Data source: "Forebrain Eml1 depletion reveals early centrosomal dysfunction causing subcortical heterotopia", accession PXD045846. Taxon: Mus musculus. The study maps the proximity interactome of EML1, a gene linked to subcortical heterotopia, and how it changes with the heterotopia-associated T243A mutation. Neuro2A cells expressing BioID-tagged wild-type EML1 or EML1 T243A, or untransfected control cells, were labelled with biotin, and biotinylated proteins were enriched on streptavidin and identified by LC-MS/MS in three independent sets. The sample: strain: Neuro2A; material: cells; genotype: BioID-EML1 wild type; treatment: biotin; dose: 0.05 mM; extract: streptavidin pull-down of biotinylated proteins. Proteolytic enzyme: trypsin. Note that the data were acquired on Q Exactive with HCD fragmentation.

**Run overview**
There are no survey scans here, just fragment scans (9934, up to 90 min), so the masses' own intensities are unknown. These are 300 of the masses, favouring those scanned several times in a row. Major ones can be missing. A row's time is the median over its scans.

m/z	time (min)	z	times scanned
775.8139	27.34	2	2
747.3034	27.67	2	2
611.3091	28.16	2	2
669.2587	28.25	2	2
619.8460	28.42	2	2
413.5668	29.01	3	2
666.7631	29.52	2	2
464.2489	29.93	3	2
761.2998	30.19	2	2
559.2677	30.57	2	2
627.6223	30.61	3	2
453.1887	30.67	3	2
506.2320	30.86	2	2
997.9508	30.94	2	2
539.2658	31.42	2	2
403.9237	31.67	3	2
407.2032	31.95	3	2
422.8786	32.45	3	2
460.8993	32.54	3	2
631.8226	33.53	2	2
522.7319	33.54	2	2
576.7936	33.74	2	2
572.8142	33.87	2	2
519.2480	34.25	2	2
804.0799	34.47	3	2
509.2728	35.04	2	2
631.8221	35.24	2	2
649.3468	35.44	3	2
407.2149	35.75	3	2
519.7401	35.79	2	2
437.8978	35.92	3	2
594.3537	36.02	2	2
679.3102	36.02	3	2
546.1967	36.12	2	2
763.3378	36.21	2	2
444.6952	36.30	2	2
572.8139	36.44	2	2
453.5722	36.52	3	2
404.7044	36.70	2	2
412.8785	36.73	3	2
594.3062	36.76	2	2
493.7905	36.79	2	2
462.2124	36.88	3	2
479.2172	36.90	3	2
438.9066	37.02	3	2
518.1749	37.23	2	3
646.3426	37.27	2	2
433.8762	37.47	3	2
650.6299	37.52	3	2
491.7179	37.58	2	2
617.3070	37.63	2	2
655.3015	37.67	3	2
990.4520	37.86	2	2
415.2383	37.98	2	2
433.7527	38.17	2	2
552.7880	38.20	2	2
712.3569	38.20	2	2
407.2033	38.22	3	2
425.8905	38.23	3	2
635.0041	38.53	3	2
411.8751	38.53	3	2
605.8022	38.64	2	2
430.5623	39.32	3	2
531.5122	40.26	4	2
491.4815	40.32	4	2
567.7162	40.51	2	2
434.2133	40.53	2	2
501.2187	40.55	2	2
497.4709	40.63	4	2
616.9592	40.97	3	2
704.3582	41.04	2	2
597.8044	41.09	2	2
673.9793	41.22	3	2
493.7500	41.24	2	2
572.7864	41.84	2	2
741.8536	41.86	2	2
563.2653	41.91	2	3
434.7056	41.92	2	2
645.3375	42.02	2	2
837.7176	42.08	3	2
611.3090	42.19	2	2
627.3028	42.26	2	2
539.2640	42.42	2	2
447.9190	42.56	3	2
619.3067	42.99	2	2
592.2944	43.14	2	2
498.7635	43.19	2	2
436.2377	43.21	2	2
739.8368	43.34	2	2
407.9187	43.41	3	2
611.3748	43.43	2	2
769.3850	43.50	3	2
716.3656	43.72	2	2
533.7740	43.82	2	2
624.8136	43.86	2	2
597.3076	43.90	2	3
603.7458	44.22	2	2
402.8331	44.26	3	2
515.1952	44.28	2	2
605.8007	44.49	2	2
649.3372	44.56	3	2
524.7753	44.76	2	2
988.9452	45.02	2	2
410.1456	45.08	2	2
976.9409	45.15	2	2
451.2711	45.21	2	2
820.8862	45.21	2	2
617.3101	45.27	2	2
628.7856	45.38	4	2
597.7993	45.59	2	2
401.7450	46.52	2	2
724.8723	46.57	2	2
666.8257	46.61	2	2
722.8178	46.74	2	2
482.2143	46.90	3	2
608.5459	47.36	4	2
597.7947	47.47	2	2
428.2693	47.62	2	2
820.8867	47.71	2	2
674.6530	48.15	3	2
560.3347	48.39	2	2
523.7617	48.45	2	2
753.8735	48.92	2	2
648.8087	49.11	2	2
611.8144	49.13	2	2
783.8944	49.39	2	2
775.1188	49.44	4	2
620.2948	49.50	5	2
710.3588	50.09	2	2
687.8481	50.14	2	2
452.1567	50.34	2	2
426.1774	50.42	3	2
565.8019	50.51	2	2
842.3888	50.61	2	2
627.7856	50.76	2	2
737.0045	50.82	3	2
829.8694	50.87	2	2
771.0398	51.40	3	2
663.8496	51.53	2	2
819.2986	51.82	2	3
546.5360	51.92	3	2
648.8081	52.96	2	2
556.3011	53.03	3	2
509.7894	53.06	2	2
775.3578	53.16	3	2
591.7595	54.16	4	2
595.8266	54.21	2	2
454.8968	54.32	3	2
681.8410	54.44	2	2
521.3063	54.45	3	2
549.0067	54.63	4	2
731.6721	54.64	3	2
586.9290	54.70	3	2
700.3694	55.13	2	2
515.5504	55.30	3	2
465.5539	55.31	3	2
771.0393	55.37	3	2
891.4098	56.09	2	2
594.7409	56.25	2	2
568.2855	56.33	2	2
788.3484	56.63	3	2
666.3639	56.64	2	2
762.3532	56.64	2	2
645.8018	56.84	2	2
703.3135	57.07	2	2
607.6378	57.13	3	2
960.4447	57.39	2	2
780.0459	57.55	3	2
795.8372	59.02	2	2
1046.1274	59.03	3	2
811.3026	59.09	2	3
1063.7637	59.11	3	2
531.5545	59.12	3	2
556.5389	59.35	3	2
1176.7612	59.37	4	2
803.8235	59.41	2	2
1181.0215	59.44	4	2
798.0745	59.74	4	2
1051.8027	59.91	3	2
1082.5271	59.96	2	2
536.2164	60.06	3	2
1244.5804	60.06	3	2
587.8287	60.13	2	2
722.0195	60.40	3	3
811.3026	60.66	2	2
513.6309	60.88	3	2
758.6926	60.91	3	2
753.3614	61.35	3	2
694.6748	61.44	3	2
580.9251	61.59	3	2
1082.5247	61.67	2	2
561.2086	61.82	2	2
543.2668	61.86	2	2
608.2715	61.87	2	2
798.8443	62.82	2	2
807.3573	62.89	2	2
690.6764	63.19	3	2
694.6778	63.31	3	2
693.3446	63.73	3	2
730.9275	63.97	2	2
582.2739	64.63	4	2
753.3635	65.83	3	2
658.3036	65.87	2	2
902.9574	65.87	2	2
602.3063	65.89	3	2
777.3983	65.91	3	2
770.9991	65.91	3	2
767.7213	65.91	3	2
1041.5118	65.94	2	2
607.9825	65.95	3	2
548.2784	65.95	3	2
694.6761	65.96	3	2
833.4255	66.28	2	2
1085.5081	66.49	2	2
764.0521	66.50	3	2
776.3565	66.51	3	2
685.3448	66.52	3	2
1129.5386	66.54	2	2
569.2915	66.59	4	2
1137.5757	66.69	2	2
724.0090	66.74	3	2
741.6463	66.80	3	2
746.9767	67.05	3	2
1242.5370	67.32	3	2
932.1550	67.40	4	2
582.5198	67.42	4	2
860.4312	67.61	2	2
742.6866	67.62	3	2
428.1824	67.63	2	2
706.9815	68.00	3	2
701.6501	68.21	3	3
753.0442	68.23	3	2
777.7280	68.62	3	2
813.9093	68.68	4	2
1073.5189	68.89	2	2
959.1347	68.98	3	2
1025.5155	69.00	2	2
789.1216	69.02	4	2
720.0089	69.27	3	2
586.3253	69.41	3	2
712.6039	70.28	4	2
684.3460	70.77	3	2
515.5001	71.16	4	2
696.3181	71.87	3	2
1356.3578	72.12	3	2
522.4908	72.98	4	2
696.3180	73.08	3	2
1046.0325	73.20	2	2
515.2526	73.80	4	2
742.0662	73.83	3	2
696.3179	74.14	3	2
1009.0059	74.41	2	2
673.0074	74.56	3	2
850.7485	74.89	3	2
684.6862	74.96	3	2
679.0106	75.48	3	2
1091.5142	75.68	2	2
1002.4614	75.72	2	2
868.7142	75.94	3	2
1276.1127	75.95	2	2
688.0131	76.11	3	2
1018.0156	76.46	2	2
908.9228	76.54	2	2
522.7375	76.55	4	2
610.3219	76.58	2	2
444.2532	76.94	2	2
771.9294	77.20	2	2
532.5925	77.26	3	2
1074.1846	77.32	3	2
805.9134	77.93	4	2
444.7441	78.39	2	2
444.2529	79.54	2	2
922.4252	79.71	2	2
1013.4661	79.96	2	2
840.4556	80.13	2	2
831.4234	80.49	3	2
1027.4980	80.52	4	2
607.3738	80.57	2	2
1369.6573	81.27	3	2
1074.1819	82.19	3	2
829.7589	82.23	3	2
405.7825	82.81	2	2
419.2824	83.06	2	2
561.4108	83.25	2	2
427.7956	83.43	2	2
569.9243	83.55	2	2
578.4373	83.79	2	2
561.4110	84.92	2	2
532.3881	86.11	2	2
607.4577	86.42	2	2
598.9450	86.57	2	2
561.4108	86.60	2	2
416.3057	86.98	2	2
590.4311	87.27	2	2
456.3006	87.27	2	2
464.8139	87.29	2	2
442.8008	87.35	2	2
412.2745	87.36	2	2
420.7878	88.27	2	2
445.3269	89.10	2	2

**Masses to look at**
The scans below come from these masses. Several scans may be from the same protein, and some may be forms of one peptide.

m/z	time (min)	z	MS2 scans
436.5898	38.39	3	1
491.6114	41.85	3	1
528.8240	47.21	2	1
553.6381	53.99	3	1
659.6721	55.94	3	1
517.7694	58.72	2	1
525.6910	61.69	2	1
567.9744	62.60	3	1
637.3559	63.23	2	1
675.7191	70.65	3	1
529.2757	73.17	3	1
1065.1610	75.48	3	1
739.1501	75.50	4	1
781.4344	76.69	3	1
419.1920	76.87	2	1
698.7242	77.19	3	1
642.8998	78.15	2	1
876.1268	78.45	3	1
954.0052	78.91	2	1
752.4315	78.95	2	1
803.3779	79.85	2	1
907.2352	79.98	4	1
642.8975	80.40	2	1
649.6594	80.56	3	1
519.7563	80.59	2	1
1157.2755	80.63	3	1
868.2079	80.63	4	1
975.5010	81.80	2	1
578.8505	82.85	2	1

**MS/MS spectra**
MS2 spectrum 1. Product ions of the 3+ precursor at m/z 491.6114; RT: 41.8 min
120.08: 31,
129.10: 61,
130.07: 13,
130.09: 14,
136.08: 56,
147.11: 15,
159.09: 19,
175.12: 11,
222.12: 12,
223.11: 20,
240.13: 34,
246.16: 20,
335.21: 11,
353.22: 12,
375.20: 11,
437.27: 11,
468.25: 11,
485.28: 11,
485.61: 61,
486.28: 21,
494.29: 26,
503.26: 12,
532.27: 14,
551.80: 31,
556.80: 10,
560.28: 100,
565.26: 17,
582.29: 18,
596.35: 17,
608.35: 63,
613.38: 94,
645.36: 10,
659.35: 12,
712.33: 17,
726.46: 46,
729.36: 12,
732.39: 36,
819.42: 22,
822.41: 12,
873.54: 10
Identified fragments:
* 147.11 = y1
* 613.38 = y5
* 726.46 = y6
* 873.54 = y7
* 437.27 = y7++
* 494.29 = y8++
* 551.80 = y9++
* 608.35 = y10++
* 129.10 = y1-H2O
* 130.09 = y1-NH3
* 596.35 = y5-NH3
* 240.13 = b2-H2O
* 353.22 = b3-H2O
* 468.25 = b4-H2O
* 582.29 = b5-H2O
* 729.36 = b6-H2O
* 556.80 = b9-H2O++
* 485.61 = p-H2O+++
* 375.20 = int(NFI)
* 120.08 = immonium F
Suggested sequence: EKLDNFINRPVK
Confidence: 99%

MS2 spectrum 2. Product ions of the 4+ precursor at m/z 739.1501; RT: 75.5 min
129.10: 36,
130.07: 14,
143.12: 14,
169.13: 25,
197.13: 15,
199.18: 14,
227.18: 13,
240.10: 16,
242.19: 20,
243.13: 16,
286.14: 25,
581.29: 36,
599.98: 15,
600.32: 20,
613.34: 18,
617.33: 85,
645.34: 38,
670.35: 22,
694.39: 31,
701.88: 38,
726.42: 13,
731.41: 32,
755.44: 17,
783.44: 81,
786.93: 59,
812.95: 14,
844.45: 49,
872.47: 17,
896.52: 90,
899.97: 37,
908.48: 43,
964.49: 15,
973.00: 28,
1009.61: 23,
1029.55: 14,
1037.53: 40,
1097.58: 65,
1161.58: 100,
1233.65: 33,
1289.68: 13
Identified fragments:
* 731.41 = y7
* 1161.58 = y10
* 581.29 = y10++
* 1289.68 = y11
* 645.34 = y11++
* 701.88 = y12++
* 786.93 = y14++
* 844.45 = y15++
* 908.48 = y16++
* 973.00 = y17++
* 1029.55 = y18++
* 286.14 = b3
* 670.35 = b7
* 783.44 = b8
* 896.52 = b9
* 1009.61 = b10
* 1233.65 = b23++
* 1097.58 = y10-CH4SO
* 613.34 = y11-CH4SO++
* 899.97 = y16-NH3++
* 964.49 = y17-NH3++
* 143.12 = a2
* 199.18 = int(LL-CO)
* 227.18 = int(LL)
* 242.19 = int(IK)
* 243.13 = int(LE)
Suggested sequence: GIDKQGALLLEQDGIIKPWM(ox)GGEISLR
Confidence: 98%

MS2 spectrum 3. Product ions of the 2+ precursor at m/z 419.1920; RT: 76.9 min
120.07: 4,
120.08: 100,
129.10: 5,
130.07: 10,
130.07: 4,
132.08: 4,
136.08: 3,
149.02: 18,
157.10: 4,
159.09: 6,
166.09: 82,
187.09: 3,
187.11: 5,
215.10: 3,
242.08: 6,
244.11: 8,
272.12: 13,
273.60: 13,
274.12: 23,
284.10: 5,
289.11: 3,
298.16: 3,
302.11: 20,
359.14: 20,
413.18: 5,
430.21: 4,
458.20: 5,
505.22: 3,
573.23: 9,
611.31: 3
Identified fragments:
* 166.09 = y1
* 302.11 = b2
* 359.14 = b3
* 458.20 = b4
* 573.23 = b5
* 284.10 = b2-H2O
* 274.12 = a2
* 430.21 = a4
* 129.10 = int(GV-CO)
* 157.10 = int(GV)
* 187.11 = int(VD-CO)
* 215.10 = int(VD)
* 244.11 = int(WG)
* 272.12 = int(GVD)
* 120.08 = immonium F
* 159.09 = immonium W
Suggested sequence: DWGVDVF
Confidence: 95%

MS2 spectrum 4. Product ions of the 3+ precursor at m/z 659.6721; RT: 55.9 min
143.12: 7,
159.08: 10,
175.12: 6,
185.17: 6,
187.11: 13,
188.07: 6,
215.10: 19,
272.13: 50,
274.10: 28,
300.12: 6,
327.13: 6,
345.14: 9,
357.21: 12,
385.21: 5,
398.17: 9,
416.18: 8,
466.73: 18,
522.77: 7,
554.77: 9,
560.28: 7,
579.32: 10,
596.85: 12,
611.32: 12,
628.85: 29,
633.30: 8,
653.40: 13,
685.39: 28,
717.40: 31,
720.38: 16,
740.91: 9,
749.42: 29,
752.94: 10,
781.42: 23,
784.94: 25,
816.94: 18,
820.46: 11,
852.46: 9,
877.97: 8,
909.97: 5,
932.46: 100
Identified fragments:
* 175.12 = y1
* 554.77 = y10++
* 611.32 = y11++
* 717.40 = y13++
* 781.42 = y14++
* 816.94 = y15++
* 852.46 = y16++
* 909.97 = y17++
* 159.08 = b2
* 274.10 = b3
* 345.14 = b4
* 416.18 = b5
* 522.77 = y10-CH4SO++
* 579.32 = y11-CH4SO++
* 685.39 = y13-CH4SO++
* 749.42 = y14-CH4SO++
* 784.94 = y15-CH4SO++
* 820.46 = y16-CH4SO++
* 877.97 = y17-CH4SO++
* 327.13 = b4-H2O
* 398.17 = b5-H2O
Suggested sequence: TGDAAQIVIGAGINM(ox)AM(ox)RR
Confidence: 90%
Apparently also in the isolation window: DVGIPDNFGQVR, 2+, precursor 658.83. Ions: b2 215.10, b3 272.13, b4 385.21, y6 720.38, y8 932.46

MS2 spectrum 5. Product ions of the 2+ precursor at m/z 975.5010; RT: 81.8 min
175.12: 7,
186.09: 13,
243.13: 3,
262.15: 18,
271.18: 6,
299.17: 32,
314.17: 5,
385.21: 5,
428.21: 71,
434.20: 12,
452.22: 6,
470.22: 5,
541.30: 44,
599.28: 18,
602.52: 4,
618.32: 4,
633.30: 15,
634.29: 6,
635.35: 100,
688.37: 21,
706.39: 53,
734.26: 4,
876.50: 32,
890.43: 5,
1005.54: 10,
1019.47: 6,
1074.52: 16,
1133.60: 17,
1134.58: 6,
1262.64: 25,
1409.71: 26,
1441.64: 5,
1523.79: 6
Identified fragments:
* 175.12 = y1
* 262.15 = y2
* 635.35 = y5
* 706.39 = y6
* 876.50 = y8
* 1005.54 = y9
* 1133.60 = y10
* 1262.64 = y11
* 1409.71 = y12
* 186.09 = b2
* 299.17 = b3
* 428.21 = b4
* 541.30 = b5
* 688.37 = b6
* 1074.52 = b9
* 618.32 = y5-NH3
* 271.18 = a3
* 243.13 = int(LE)
* 314.17 = int(ALE)
Suggested sequence: (carb)-AALELFEQEGLAPYLSR
Confidence: 90%

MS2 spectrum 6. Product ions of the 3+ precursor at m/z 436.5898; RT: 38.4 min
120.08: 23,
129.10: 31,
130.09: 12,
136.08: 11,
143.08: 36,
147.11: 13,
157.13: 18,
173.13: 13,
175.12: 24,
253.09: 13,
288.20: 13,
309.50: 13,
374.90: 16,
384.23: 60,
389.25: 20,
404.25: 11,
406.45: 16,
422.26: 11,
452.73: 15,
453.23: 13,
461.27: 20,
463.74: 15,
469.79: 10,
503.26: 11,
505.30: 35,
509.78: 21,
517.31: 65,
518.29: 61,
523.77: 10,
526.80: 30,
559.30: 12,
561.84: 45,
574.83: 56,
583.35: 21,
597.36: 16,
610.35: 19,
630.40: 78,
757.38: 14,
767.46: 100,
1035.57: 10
Identified fragments:
* 175.12 = y1
* 288.20 = y2
* 389.25 = y3
* 517.31 = y4
* 630.40 = y5
* 767.46 = y6
* 384.23 = y6++
* 469.79 = y7++
* 526.80 = y8++
* 583.35 = y9++
* 143.08 = b2
* 461.27 = y7-NH3++
* 1035.57 = y8-NH3
* 518.29 = y8-NH3++
* 574.83 = y9-NH3++
* 610.35 = y10-NH3++
* 422.26 = int(K(carb)HI)
Suggested sequence: AAINK(carb)HIQTLR
Confidence: 90%

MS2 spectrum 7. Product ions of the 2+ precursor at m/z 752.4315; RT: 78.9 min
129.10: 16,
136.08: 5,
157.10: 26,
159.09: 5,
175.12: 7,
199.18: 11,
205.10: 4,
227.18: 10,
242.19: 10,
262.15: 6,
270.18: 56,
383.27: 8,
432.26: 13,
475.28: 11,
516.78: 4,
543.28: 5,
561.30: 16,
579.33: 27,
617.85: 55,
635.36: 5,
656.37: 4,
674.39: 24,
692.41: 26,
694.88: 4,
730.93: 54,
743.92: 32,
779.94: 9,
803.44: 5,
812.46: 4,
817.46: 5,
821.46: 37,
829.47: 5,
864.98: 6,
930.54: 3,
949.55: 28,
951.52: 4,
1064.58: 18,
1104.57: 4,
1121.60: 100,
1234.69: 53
Identified fragments:
* 175.12 = y1
* 262.15 = y2
* 432.26 = y4
* 579.33 = y5
* 692.41 = y6
* 821.46 = y7
* 949.55 = y8
* 475.28 = y8++
* 1064.58 = y9
* 1121.60 = y10
* 561.30 = y10++
* 1234.69 = y11
* 617.85 = y11++
* 674.39 = y12++
* 157.10 = b1
* 270.18 = b2
* 383.27 = b3
* 812.46 = b7
* 803.44 = y7-H2O
* 1104.57 = y10-NH3
* 656.37 = b12-H2O++
* 129.10 = a1
* 242.19 = a2
* 743.92 = p-NH3++
* 199.18 = int(II-CO)
* 205.10 = int(FG)
* 227.18 = int(II)
Suggested sequence: (carb)-LIIGDKEIFGISR
Confidence: 85%

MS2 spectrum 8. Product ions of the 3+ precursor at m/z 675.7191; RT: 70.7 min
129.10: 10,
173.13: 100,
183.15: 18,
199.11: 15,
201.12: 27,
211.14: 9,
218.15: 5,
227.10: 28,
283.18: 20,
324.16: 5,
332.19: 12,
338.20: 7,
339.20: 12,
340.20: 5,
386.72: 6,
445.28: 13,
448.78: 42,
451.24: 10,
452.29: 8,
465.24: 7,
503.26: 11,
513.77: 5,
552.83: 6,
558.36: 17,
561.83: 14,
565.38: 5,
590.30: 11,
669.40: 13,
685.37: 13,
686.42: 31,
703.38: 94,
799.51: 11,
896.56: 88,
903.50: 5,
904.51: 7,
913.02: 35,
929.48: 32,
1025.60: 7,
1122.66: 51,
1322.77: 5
Identified fragments:
* 218.15 = y2
* 332.19 = y3
* 445.28 = y4
* 558.36 = y5
* 686.42 = y6
* 799.51 = y7
* 896.56 = y8
* 448.78 = y8++
* 1025.60 = y9
* 1122.66 = y10
* 561.83 = y10++
* 1322.77 = y12
* 913.02 = y17++
* 201.12 = b2
* 703.38 = b7
* 903.50 = b9
* 904.51 = b17++
* 129.10 = y1-H2O
* 669.40 = y6-NH3
* 552.83 = y10-H2O++
* 685.37 = b7-H2O
* 173.13 = a2
* 183.15 = int(LP-CO)
* 199.11 = int(PE-CO)
* 211.14 = int(LP)
* 227.10 = int(PE)
* 283.18 = int(PGK)
* 324.16 = int(PEP)
* 339.20 = int(PIQ)
* 340.20 = int(PGKG)
* 503.26 = int(PGKGY)
* 565.38 = int(PIQLL)
* 590.30 = int(PGKGYS)
Suggested sequence: TVPGKGYSLPEPIQLLNAK
Confidence: 99%

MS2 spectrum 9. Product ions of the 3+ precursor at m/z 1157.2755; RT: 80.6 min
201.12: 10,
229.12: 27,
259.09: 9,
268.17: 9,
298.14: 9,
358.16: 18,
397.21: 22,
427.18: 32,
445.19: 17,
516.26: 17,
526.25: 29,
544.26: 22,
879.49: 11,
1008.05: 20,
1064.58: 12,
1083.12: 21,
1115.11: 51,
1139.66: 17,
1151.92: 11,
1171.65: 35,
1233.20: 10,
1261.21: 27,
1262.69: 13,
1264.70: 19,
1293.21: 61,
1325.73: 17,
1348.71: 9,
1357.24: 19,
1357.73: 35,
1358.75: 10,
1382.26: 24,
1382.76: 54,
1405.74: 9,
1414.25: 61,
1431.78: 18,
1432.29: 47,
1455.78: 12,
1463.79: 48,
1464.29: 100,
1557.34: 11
Identified fragments:
* 879.49 = y16++
* 1008.05 = y18++
* 1064.58 = y19++
* 1115.11 = y20++
* 1171.65 = y21++
* 1264.70 = y22++
* 1293.21 = y23++
* 1357.24 = y24++
* 1414.25 = y25++
* 1463.79 = y26++
* 229.12 = b2
* 358.16 = b3
* 445.19 = b4
* 544.26 = b5
* 1139.66 = y21-CH4SO++
* 1348.71 = y24-NH3++
* 1382.26 = y25-CH4SO++
* 1405.74 = y25-NH3++
* 1431.78 = y26-CH4SO++
* 427.18 = b4-H2O
* 526.25 = b5-H2O
* 201.12 = a2
* 259.09 = int(EE)
* 1357.73 = y24++ M+1
* 1382.76 = y25-CH4SO++ M+1
* 1432.29 = y26-CH4SO++ M+1
* 1464.29 = y26++ M+1
Suggested sequence: VEESVVNQGWITLQEAGINLDRNTLAAM(ox)LIR
Confidence: 90%

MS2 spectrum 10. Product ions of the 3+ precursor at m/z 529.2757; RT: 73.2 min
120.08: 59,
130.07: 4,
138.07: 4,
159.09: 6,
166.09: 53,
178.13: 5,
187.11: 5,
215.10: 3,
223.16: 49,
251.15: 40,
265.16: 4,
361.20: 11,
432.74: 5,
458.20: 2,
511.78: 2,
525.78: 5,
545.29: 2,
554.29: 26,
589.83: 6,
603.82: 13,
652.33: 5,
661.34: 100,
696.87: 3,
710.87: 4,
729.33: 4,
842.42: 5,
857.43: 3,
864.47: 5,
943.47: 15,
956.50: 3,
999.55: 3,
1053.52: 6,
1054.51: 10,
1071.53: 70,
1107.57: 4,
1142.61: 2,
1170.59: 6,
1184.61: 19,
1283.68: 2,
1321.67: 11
Against scan 3, this peptide measures about 748.44 Da heavier. Recurring here: scan 3's y1. Moved by the same mass: that scan's b3 to 1107.57 (b9 here), b5 to 1321.67 (b11 here).
Identified fragments:
* 166.09 = y1
* 265.16 = y2
* 251.15 = b2
* 864.47 = b7
* 432.74 = b7++
* 525.78 = b8++
* 1107.57 = b9
* 554.29 = b9++
* 603.82 = b10++
* 1321.67 = b11
* 661.34 = b11++
* 710.87 = b12++
* 361.20 = b3-H2O
* 545.29 = b9-H2O++
* 652.33 = b11-H2O++
* 223.16 = a2
* 187.11 = int(VD-CO)
* 215.10 = int(VD)
* 458.20 = int(DWGV)
* 120.08 = immonium F
* 159.09 = immonium W
Suggested sequence: HIQTLRDWGVDVF
Confidence: 99%

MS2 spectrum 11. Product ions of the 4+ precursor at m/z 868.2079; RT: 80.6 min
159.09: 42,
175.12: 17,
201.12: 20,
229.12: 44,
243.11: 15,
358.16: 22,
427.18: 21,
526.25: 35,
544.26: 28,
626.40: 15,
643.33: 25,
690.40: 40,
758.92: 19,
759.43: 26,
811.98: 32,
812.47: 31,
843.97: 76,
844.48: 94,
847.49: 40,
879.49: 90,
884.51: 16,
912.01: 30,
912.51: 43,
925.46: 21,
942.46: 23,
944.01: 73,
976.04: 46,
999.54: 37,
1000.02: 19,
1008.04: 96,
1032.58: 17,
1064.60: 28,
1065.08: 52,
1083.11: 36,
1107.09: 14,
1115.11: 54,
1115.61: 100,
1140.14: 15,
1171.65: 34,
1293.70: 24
The same neutral mass as scan 9, at another charge and at about the same time. Shared peaks include scan 9's b2, b3, b5, y16++, y18++, y20++ and y21++.
Identified fragments:
* 175.12 = y1
* 690.40 = y6
* 758.92 = y13++
* 843.97 = y15++
* 879.49 = y16++
* 944.01 = y17++
* 1008.04 = y18++
* 1115.11 = y20++
* 1171.65 = y21++
* 229.12 = b2
* 358.16 = b3
* 544.26 = b5
* 643.33 = b6
* 942.46 = b9
* 626.40 = y6-CH4SO
* 847.49 = y16-CH4SO++
* 912.01 = y17-CH4SO++
* 976.04 = y18-CH4SO++
* 999.54 = y18-NH3++
* 1083.11 = y20-CH4SO++
* 427.18 = b4-H2O
* 526.25 = b5-H2O
* 201.12 = a2
* 243.11 = int(NQ)
* 159.09 = immonium W
* 844.48 = y15++ M+1
* 912.51 = y17-CH4SO++ M+1
* 1115.61 = y20++ M+1
Suggested sequence: VEESVVNQGWITLQEAGINLDRNTLAAM(ox)LIR
Confidence: 99%

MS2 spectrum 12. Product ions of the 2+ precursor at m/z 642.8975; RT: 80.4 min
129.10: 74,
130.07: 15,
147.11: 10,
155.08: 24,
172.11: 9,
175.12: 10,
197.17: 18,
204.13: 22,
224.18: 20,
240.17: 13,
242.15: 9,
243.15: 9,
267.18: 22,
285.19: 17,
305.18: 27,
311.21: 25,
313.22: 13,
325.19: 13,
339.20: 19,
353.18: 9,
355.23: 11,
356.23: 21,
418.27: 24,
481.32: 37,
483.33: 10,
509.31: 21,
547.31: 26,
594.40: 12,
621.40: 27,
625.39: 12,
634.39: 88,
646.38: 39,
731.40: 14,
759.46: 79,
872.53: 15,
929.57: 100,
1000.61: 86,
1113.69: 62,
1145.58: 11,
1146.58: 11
Identified fragments:
* 147.11 = y1
* 204.13 = y2
* 305.18 = y3
* 418.27 = y4
* 547.31 = y5
* 646.38 = y6
* 759.46 = y7
* 929.57 = y9
* 1000.61 = y10
* 1113.69 = y11
* 172.11 = b1
* 285.19 = b2
* 356.23 = b3
* 129.10 = y1-H2O
* 267.18 = b2-H2O
* 339.20 = b3-NH3
* 509.31 = b5-NH3
* 311.21 = b6-H2O++
* 634.39 = p-NH3++
* 242.15 = int(LAG)
* 355.23 = int(LAGI)
Suggested sequence: (carb)-KLAGILVELTGK
Confidence: 70%
Alternatives: K(carb)LAGILVELTGK, probability 20%

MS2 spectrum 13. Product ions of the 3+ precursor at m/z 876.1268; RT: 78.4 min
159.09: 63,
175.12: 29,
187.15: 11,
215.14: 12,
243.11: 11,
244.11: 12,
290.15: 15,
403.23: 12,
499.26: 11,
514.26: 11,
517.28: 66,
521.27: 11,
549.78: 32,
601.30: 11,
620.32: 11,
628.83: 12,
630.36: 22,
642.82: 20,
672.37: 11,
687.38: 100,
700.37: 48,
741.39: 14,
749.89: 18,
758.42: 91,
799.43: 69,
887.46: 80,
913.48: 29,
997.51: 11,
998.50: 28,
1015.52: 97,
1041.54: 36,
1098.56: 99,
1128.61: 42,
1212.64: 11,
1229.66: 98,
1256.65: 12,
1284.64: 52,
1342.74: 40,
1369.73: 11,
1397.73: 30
Identified fragments:
* 175.12 = y1
* 290.15 = y2
* 403.23 = y3
* 517.28 = y4
* 630.36 = y5
* 687.38 = y6
* 758.42 = y7
* 887.46 = y8
* 1015.52 = y9
* 1128.61 = y10
* 1229.66 = y11
* 1342.74 = y12
* 514.26 = b4
* 601.30 = b5
* 700.37 = b6
* 799.43 = b7
* 913.48 = b8
* 1041.54 = b9
* 521.27 = b9++
* 1098.56 = b10
* 549.78 = b10++
* 1284.64 = b11
* 642.82 = b11++
* 1397.73 = b12
* 749.89 = b13++
* 741.39 = y7-NH3
* 997.51 = y9-H2O
* 998.50 = y9-NH3
* 1212.64 = y11-NH3
* 672.37 = a6
* 1256.65 = a11
* 1369.73 = a12
* 187.15 = int(IT-CO)
* 215.14 = int(IT)
* 243.11 = int(NQ)
* 244.11 = int(GW)
* 159.09 = immonium W
Suggested sequence: RVEESVVNQGWITLQEAGINLDR
Confidence: 99%

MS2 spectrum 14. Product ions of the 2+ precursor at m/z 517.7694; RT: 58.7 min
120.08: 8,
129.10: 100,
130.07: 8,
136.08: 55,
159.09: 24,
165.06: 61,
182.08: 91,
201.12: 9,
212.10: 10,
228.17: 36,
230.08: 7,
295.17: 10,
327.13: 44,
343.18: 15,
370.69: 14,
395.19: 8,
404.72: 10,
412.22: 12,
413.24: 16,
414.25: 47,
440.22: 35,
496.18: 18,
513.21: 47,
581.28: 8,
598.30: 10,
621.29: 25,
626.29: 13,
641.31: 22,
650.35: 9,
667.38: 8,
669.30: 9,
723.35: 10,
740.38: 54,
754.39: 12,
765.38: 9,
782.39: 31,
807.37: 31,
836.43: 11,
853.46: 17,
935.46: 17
Identified fragments:
* 182.08 = y1
* 295.17 = y2
* 621.29 = y5
* 807.37 = y6
* 935.46 = y7
* 228.17 = b2
* 414.25 = b3
* 740.38 = b6
* 370.69 = b6++
* 853.46 = b7
* 723.35 = b6-NH3
* 836.43 = b7-NH3
* 212.10 = int(PN)
* 230.08 = int(ND)
* 327.13 = int(PND)
* 440.22 = int(PNDL)
* 513.21 = int(WPND)
* 136.08 = immonium Y
* 159.09 = immonium W
Suggested sequence: VKWPNDLY
Confidence: 98%

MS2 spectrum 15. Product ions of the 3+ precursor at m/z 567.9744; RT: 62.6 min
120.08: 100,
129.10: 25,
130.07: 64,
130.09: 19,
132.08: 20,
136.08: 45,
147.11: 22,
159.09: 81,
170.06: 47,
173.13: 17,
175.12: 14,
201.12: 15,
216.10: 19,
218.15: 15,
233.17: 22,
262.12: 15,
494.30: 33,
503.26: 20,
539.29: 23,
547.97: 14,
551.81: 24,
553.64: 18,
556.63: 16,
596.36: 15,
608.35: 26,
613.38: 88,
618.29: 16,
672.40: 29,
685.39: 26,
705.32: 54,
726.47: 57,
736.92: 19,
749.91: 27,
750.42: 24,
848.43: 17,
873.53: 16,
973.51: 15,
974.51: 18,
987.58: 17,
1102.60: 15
Identified fragments: none made
Suggested sequence: unknown

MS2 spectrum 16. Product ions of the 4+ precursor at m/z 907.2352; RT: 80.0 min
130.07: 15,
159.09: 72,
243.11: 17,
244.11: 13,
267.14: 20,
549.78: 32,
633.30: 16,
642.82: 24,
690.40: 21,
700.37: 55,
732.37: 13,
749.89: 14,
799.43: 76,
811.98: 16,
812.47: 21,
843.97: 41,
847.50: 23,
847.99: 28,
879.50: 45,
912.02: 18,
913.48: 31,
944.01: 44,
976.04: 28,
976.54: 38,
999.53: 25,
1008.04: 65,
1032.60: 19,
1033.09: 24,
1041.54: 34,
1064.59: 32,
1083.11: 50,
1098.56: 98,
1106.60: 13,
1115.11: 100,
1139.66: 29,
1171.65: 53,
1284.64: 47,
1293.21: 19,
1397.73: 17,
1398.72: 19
Compared with scan 9, the neutral mass is about 156.11 Da heavier. Shared peaks include that scan's y16++, y18++, y19++, y20++, y21++ and y23++. Moved by the same mass: that scan's b5 to 700.37 (b6 here).
Identified fragments:
* 690.40 = y6
* 843.97 = y15++
* 879.50 = y16++
* 944.01 = y17++
* 1008.04 = y18++
* 1064.59 = y19++
* 1115.11 = y20++
* 1171.65 = y21++
* 1293.21 = y23++
* 700.37 = b6
* 799.43 = b7
* 913.48 = b8
* 1041.54 = b9
* 1098.56 = b10
* 549.78 = b10++
* 1284.64 = b11
* 642.82 = b11++
* 1397.73 = b12
* 749.89 = b13++
* 811.98 = y15-CH4SO++
* 847.50 = y16-CH4SO++
* 912.02 = y17-CH4SO++
* 976.04 = y18-CH4SO++
* 999.53 = y18-NH3++
* 1083.11 = y20-CH4SO++
* 1106.60 = y20-NH3++
* 1139.66 = y21-CH4SO++
* 243.11 = int(NQ)
* 244.11 = int(GW)
* 159.09 = immonium W
* 812.47 = y15-CH4SO++ M+1
* 847.99 = y16-CH4SO++ M+1
* 976.54 = y18-CH4SO++ M+1
Suggested sequence: RVEESVVNQGWITLQEAGINLDRNTLAAM(ox)LIR
Confidence: 90%

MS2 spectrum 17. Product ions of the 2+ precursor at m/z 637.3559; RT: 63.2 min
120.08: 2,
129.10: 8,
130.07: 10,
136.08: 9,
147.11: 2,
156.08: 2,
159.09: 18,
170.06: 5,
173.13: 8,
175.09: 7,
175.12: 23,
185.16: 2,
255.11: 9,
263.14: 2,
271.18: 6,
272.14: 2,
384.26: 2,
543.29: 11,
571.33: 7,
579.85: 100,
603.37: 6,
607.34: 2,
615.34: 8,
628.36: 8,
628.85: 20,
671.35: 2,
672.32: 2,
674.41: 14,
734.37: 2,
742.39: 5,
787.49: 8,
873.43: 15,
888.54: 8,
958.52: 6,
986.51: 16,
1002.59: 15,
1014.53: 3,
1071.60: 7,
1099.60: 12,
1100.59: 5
Identified fragments:
* 175.12 = y1
* 603.37 = y5
* 674.41 = y6
* 787.49 = y7
* 888.54 = y8
* 1002.59 = y9
* 579.85 = y10++
* 272.14 = b2
* 671.35 = b6
* 742.39 = b7
* 873.43 = b8
* 986.51 = b9
* 1099.60 = b10
* 271.18 = y2-NH3
* 384.26 = y3-NH3
* 571.33 = y10-NH3++
* 255.11 = b2-NH3
* 958.52 = a9
* 1071.60 = a10
* 628.36 = p-H2O++
* 628.85 = p-NH3++
Suggested sequence: DRNTLAAMLIR
Confidence: 99%

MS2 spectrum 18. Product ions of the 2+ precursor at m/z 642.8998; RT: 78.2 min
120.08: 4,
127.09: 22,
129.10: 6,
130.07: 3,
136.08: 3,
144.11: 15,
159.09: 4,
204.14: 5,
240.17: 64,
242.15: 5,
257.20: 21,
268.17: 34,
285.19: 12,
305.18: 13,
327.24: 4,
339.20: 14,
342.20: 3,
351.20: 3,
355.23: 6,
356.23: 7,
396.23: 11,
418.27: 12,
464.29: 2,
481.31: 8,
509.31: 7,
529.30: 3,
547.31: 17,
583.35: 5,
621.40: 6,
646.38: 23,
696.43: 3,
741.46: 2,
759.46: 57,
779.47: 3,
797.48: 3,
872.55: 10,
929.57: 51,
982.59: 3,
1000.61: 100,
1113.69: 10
Identified fragments:
* 204.14 = y2
* 305.18 = y3
* 418.27 = y4
* 547.31 = y5
* 646.38 = y6
* 759.46 = y7
* 872.55 = y8
* 929.57 = y9
* 1000.61 = y10
* 1113.69 = y11
* 285.19 = b2
* 356.23 = b3
* 129.10 = y1-H2O
* 529.30 = y5-H2O
* 741.46 = y7-H2O
* 268.17 = b2-NH3
* 339.20 = b3-NH3
* 396.23 = b4-NH3
* 509.31 = b5-NH3
* 144.11 = a1
* 257.20 = a2
* 242.15 = int(LAG)
* 342.20 = int(LVE)
* 355.23 = int(LAGI)
Suggested sequence: K(carb)LAGILVELTGK
Confidence: 85%

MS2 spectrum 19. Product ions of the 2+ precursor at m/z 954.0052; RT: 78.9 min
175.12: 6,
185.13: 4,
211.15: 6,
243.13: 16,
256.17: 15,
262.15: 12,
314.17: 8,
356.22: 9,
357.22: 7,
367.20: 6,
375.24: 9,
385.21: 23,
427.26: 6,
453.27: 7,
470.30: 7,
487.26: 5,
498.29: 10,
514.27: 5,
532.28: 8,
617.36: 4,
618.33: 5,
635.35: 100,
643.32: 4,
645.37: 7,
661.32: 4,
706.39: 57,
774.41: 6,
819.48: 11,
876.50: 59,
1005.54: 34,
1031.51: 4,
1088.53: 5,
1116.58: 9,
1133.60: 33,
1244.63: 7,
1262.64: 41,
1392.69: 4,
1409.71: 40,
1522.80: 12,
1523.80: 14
Against scan 5, the neutral mass is about 42.99 Da lighter. The peaks in common include that scan's y2, y5, y6, y8, y9, y10, y11 and y12. Shifted by that mass: scan 5's b6 to 645.37, b9 to 1031.51.
Identified fragments:
* 175.12 = y1
* 262.15 = y2
* 375.24 = y3
* 635.35 = y5
* 706.39 = y6
* 819.48 = y7
* 876.50 = y8
* 1005.54 = y9
* 1133.60 = y10
* 1262.64 = y11
* 1409.71 = y12
* 1522.80 = y13
* 256.17 = b3
* 385.21 = b4
* 498.29 = b5
* 645.37 = b6
* 774.41 = b7
* 1031.51 = b9
* 1088.53 = b10
* 618.33 = y5-NH3
* 1116.58 = y10-NH3
* 1244.63 = y11-H2O
* 1392.69 = y12-NH3
* 367.20 = b4-H2O
* 357.22 = a4
* 470.30 = a5
* 617.36 = a6
* 185.13 = int(AL)
* 243.13 = int(LE)
* 314.17 = int(ALE)
* 356.22 = int(LEL)
* 427.26 = int(ALEL)
* 1523.80 = y13 M+1
Suggested sequence: AALELFEQEGLAPYLSR
Confidence: 90%

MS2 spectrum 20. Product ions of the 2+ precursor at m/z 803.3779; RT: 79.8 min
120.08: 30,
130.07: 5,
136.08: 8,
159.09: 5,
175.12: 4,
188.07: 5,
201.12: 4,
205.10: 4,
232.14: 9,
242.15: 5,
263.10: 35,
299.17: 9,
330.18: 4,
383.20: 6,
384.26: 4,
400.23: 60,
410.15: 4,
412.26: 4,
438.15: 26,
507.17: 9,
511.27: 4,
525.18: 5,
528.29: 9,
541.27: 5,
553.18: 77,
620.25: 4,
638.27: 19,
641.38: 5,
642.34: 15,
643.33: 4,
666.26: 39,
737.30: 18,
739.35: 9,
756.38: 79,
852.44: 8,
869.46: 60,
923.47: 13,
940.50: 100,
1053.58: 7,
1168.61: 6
Identified fragments:
* 175.12 = y1
* 232.14 = y2
* 400.23 = y4
* 528.29 = y5
* 642.34 = y6
* 756.38 = y7
* 869.46 = y8
* 940.50 = y9
* 1053.58 = y10
* 1168.61 = y11
* 438.15 = b3
* 553.18 = b4
* 666.26 = b5
* 737.30 = b6
* 383.20 = y4-NH3
* 511.27 = y5-NH3
* 739.35 = y7-NH3
* 852.44 = y8-NH3
* 923.47 = y9-NH3
* 410.15 = a3
* 525.18 = a4
* 638.27 = a5
* 263.10 = int(FD)
* 299.17 = int(AIN)
* 412.26 = int(IAIN)
* 120.08 = immonium F
Suggested sequence: C(pyrocam)FFDIAINNQPAGR
Confidence: 70%

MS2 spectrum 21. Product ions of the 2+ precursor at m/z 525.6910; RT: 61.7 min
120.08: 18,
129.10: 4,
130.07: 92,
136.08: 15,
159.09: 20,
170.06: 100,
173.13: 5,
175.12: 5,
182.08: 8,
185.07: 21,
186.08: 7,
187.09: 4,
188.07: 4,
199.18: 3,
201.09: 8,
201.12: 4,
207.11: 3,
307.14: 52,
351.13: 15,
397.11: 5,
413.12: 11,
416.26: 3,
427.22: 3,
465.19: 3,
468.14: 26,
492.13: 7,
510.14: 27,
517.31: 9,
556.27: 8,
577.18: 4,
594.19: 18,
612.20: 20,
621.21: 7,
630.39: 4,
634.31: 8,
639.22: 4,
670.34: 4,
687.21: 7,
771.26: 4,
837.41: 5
Identified fragments: none made
Suggested sequence: no confident match

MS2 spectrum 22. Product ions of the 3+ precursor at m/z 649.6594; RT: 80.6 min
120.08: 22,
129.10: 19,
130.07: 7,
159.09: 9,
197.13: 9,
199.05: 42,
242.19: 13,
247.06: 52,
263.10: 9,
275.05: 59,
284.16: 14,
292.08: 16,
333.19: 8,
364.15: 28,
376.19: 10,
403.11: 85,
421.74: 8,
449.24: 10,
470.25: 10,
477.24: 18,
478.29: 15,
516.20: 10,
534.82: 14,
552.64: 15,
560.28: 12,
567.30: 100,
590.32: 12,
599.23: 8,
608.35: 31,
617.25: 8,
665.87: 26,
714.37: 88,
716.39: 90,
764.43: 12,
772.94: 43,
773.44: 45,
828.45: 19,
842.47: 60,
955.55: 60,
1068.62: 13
Identified fragments:
* 333.19 = y3
* 470.25 = y4
* 567.30 = y5
* 284.16 = y5++
* 714.37 = y6
* 842.47 = y7
* 421.74 = y7++
* 955.55 = y8
* 534.82 = y9++
* 608.35 = y10++
* 665.87 = y11++
* 716.39 = y12++
* 772.94 = y13++
* 275.05 = b2
* 403.11 = b3
* 516.20 = b4
* 617.25 = b5
* 828.45 = y14-NH3++
* 599.23 = b5-H2O
* 247.06 = a2
* 242.19 = int(LK)
* 263.10 = int(DF)
* 364.15 = int(TDF)
* 376.19 = int(DFI)
* 477.24 = int(LTDF)
* 120.08 = immonium F
* 773.44 = y13++ M+1
Suggested sequence: C(pyrocam)MQLTDFILKFPHSAR
Confidence: 75%

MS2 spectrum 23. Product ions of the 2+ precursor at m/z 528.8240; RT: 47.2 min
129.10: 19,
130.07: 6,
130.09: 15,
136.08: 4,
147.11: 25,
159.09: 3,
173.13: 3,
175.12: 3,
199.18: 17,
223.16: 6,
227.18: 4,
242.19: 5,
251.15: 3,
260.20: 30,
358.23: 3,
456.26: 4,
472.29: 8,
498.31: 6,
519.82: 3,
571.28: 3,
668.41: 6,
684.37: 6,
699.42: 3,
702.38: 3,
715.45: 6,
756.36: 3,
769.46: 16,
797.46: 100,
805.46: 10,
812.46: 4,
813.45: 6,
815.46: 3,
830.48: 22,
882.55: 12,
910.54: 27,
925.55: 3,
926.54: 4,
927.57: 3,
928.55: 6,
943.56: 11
Identified fragments:
* 147.11 = y1
* 260.20 = y2
* 715.45 = y6
* 358.23 = y6++
* 830.48 = y7
* 943.56 = y8
* 472.29 = y8++
* 227.18 = b2
* 498.31 = b4
* 668.41 = b6
* 797.46 = b7
* 910.54 = b8
* 129.10 = y1-H2O
* 130.09 = y1-NH3
* 242.19 = y2-H2O
* 812.46 = y7-H2O
* 813.45 = y7-NH3
* 925.55 = y8-H2O
* 926.54 = y8-NH3
* 199.18 = a2
* 769.46 = a7
* 882.55 = a8
* 519.82 = p-H2O++
* 456.26 = int(RIGE)
Suggested sequence: LLDRIGELK
Confidence: 99%

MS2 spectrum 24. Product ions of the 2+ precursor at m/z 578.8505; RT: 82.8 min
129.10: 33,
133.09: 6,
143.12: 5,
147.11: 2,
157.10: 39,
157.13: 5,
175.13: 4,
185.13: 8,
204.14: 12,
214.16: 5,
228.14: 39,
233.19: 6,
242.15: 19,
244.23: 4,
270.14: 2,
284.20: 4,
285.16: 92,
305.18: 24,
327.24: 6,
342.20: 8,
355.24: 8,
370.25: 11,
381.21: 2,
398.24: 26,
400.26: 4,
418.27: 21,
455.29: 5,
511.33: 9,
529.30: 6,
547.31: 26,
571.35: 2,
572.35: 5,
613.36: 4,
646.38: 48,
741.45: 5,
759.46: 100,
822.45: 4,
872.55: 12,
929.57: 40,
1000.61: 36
Relative to scan 18, this peptide measures about 128.10 Da lighter. Shared peaks include that scan's y3, y4, y5, y6, y7, y8, y9 and y10. Shifted by that mass: that scan's b2 to 157.10 (b1 here), b3 to 228.14 (b2 here).
Identified fragments:
* 147.11 = y1
* 204.14 = y2
* 305.18 = y3
* 418.27 = y4
* 547.31 = y5
* 646.38 = y6
* 759.46 = y7
* 872.55 = y8
* 929.57 = y9
* 1000.61 = y10
* 157.10 = b1
* 228.14 = b2
* 285.16 = b3
* 398.24 = b4
* 511.33 = b5
* 400.26 = y4-H2O
* 529.30 = y5-H2O
* 741.45 = y7-H2O
* 129.10 = a1
* 370.25 = a4
* 242.15 = int(AGI)
* 284.20 = int(GIL)
* 342.20 = int(LVE)
* 355.24 = int(AGIL)
* 455.29 = int(ILVE)
Suggested sequence: (carb)-LAGILVELTGK
Confidence: 85%

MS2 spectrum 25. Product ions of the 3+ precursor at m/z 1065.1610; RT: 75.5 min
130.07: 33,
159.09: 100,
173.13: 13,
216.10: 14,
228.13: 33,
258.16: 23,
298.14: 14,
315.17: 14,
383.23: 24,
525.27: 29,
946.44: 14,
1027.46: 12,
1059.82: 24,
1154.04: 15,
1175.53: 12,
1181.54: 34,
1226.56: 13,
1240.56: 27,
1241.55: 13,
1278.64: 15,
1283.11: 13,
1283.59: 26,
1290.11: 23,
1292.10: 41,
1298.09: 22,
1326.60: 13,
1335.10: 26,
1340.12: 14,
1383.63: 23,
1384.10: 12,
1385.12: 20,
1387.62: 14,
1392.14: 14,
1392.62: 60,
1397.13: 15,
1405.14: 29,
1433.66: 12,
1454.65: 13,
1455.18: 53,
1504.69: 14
Identified fragments: none made
Suggested sequence: no reliable match

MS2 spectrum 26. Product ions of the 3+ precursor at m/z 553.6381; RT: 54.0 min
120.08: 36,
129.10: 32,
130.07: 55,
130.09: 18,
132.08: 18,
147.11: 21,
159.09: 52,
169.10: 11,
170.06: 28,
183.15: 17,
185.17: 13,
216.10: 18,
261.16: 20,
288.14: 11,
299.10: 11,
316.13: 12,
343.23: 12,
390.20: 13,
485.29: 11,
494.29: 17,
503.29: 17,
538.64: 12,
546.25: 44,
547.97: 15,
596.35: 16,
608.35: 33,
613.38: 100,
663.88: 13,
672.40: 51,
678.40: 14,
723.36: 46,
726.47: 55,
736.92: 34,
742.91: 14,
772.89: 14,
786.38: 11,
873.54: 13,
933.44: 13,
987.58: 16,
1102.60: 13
Compared with scan 1, this peptide measures about 186.08 Da heavier. Shared peaks include scan 1's y1, y5, y6, y7, y8++ and y10++.
Identified fragments:
* 147.11 = y1
* 343.23 = y3
* 613.38 = y5
* 726.47 = y6
* 873.54 = y7
* 987.58 = y8
* 494.29 = y8++
* 1102.60 = y9
* 608.35 = y10++
* 672.40 = y11++
* 736.92 = y12++
* 316.13 = b2
* 786.38 = b6
* 933.44 = b7
* 129.10 = y1-H2O
* 130.09 = y1-NH3
* 596.35 = y5-NH3
* 663.88 = y11-NH3++
* 288.14 = a2
* 547.97 = p-NH3+++
* 120.08 = immonium F
* 159.09 = immonium W
Suggested sequence: WEKLDNFINRPVK
Confidence: 99%

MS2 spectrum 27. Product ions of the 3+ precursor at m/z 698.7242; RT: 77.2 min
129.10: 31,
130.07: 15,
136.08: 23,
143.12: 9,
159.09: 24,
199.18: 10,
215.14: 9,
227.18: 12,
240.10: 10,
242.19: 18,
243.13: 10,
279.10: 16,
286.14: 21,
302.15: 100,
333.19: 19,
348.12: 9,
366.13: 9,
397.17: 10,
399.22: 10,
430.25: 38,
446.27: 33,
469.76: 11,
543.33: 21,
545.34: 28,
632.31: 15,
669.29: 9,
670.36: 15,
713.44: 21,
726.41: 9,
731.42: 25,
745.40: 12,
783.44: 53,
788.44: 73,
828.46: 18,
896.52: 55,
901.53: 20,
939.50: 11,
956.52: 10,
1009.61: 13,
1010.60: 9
Compared with scan 2, this peptide measures about 859.42 Da lighter. Recurring here: that scan's b3, b8, b9 and b10. Shifted by that mass: that scan's y10 to 302.15 (y2 here), y11 to 430.25 (y3 here).
Identified fragments:
* 302.15 = y2
* 430.25 = y3
* 543.33 = y4
* 713.44 = y6
* 828.46 = y7
* 956.52 = y8
* 286.14 = b3
* 783.44 = b8
* 896.52 = b9
* 1009.61 = b10
* 939.50 = y8-NH3
* 469.76 = y8-H2O++
* 143.12 = a2
* 199.18 = int(LL-CO)
* 215.14 = int(LE-CO)
* 227.18 = int(LL)
* 242.19 = int(IK)
* 243.13 = int(LE)
* 399.22 = int(DGII)
* 159.09 = immonium W
Suggested sequence: GIDKQGALLLEQDGIIKPW
Confidence: 99%

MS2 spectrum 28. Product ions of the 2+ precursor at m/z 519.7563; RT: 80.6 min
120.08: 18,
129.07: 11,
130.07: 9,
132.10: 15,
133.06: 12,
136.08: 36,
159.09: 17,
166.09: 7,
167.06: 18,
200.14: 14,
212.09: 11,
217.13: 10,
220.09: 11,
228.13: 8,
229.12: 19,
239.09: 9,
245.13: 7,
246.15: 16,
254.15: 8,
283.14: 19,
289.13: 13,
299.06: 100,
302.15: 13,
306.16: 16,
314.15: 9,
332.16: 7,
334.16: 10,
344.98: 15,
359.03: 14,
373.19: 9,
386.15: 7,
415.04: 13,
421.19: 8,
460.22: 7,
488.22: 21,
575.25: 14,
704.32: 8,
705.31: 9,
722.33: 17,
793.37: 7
Identified fragments:
* 132.10 = y1
* 246.15 = y2
* 334.16 = b2
* 421.19 = b3
* 722.33 = b6
* 793.37 = b7
* 228.13 = y2-H2O
* 229.12 = y2-NH3
* 704.32 = b6-H2O
* 306.16 = a2
* 302.15 = int(PFG)
* 314.15 = int(FSP-H2O)
* 332.16 = int(FSP)
* 373.19 = int(PFGA)
* 120.08 = immonium F
* 159.09 = immonium W
Suggested sequence: WFSPFGANL
Confidence: 99%

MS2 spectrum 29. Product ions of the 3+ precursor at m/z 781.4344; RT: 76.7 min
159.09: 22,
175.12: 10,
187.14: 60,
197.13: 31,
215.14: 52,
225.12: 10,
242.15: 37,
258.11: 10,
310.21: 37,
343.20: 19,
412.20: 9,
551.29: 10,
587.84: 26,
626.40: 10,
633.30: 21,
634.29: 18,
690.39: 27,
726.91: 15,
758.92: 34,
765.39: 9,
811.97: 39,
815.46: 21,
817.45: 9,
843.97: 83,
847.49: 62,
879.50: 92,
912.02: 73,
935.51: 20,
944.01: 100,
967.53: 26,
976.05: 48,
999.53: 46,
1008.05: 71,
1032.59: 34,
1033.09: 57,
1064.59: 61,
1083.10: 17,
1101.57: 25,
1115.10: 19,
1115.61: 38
Compared with scan 11, this peptide measures about 1127.52 Da lighter. Shared peaks include scan 11's y1, y6, y13++, y15++, y16++, y17++, y18++ and y20++.
Identified fragments:
* 175.12 = y1
* 690.39 = y6
* 587.84 = y10++
* 758.92 = y13++
* 815.46 = y14++
* 843.97 = y15++
* 879.50 = y16++
* 944.01 = y17++
* 1008.05 = y18++
* 1064.59 = y19++
* 1115.10 = y20++
* 215.14 = b2
* 626.40 = y6-CH4SO
* 811.97 = y15-CH4SO++
* 847.49 = y16-CH4SO++
* 912.02 = y17-CH4SO++
* 935.51 = y17-NH3++
* 999.53 = y18-NH3++
* 1032.59 = y19-CH4SO++
* 197.13 = b2-H2O
* 310.21 = b3-H2O
* 187.14 = a2
* 242.15 = int(LQ)
* 258.11 = int(QE)
* 343.20 = int(TLQ)
* 1033.09 = y19-CH4SO++ M+1
* 1115.61 = y20++ M+1
Suggested sequence: ITLQEAGINLDRNTLAAM(ox)LIR
Confidence: 99%

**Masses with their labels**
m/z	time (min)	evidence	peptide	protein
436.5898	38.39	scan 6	AAINK(carb)HIQTLR	birA of Escherichia coli, a contaminant
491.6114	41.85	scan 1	EKLDNFINRPVK	birA of Escherichia coli, a contaminant
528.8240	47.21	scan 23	LLDRIGELK	birA of Escherichia coli, a contaminant
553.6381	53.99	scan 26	WEKLDNFINRPVK	birA of Escherichia coli, a contaminant
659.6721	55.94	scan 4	TGDAAQIVIGAGINM(ox)AM(ox)RR	birA of Escherichia coli, a contaminant
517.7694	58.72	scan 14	VKWPNDLY	birA of Escherichia coli, a contaminant
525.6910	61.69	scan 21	unlabelled	-
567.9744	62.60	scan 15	unlabelled	-
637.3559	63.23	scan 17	DRNTLAAMLIR	birA of Escherichia coli, a contaminant
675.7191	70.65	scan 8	TVPGKGYSLPEPIQLLNAK	birA of Escherichia coli, a contaminant
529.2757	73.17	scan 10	HIQTLRDWGVDVF	birA of Escherichia coli, a contaminant
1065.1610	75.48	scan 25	unlabelled	-
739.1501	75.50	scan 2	GIDKQGALLLEQDGIIKPWM(ox)GGEISLR	birA of Escherichia coli, a contaminant
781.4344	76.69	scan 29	ITLQEAGINLDRNTLAAM(ox)LIR	birA of Escherichia coli, a contaminant
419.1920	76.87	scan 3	DWGVDVF	birA of Escherichia coli, a contaminant
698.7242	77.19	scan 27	GIDKQGALLLEQDGIIKPW	birA of Escherichia coli, a contaminant
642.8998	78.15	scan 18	K(carb)LAGILVELTGK	birA of Escherichia coli, a contaminant
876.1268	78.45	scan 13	RVEESVVNQGWITLQEAGINLDR	birA of Escherichia coli, a contaminant
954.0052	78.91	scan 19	AALELFEQEGLAPYLSR	birA of Escherichia coli, a contaminant
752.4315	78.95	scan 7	(carb)-LIIGDKEIFGISR	birA of Escherichia coli, a contaminant
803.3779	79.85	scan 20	C(pyrocam)FFDIAINNQPAGR (uncertain)	Ppig, if the peptide is right
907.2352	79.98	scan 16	RVEESVVNQGWITLQEAGINLDRNTLAAM(ox)LIR	birA of Escherichia coli, a contaminant
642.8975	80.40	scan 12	(carb)-KLAGILVELTGK (site uncertain)	birA of Escherichia coli, a contaminant
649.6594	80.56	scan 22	C(pyrocam)MQLTDFILKFPHSAR (uncertain)	Rpl14, if the peptide is right
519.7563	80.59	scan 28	WFSPFGANL	birA of Escherichia coli, a contaminant
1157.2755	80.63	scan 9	VEESVVNQGWITLQEAGINLDRNTLAAM(ox)LIR	birA of Escherichia coli, a contaminant
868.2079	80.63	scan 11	VEESVVNQGWITLQEAGINLDRNTLAAM(ox)LIR	birA of Escherichia coli, a contaminant
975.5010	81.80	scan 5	(carb)-AALELFEQEGLAPYLSR	birA of Escherichia coli, a contaminant
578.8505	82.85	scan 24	(carb)-LAGILVELTGK	birA of Escherichia coli, a contaminant

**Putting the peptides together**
- Scans 1, 2, 3, 4, 5, 6, 7, 8, 9, 10, 11, 12, 13, 14, 16, 17, 18, 19, 23, 24, 26, 27, 28 and 29: 21 peptides of Bifunctional ligase/repressor BirA (birA, P06709, Escherichia coli), a common contaminant. These scans cover residues 34-70, 94-102, 123-131, 171-178, 183-244 and 248-317 of its 321 residues.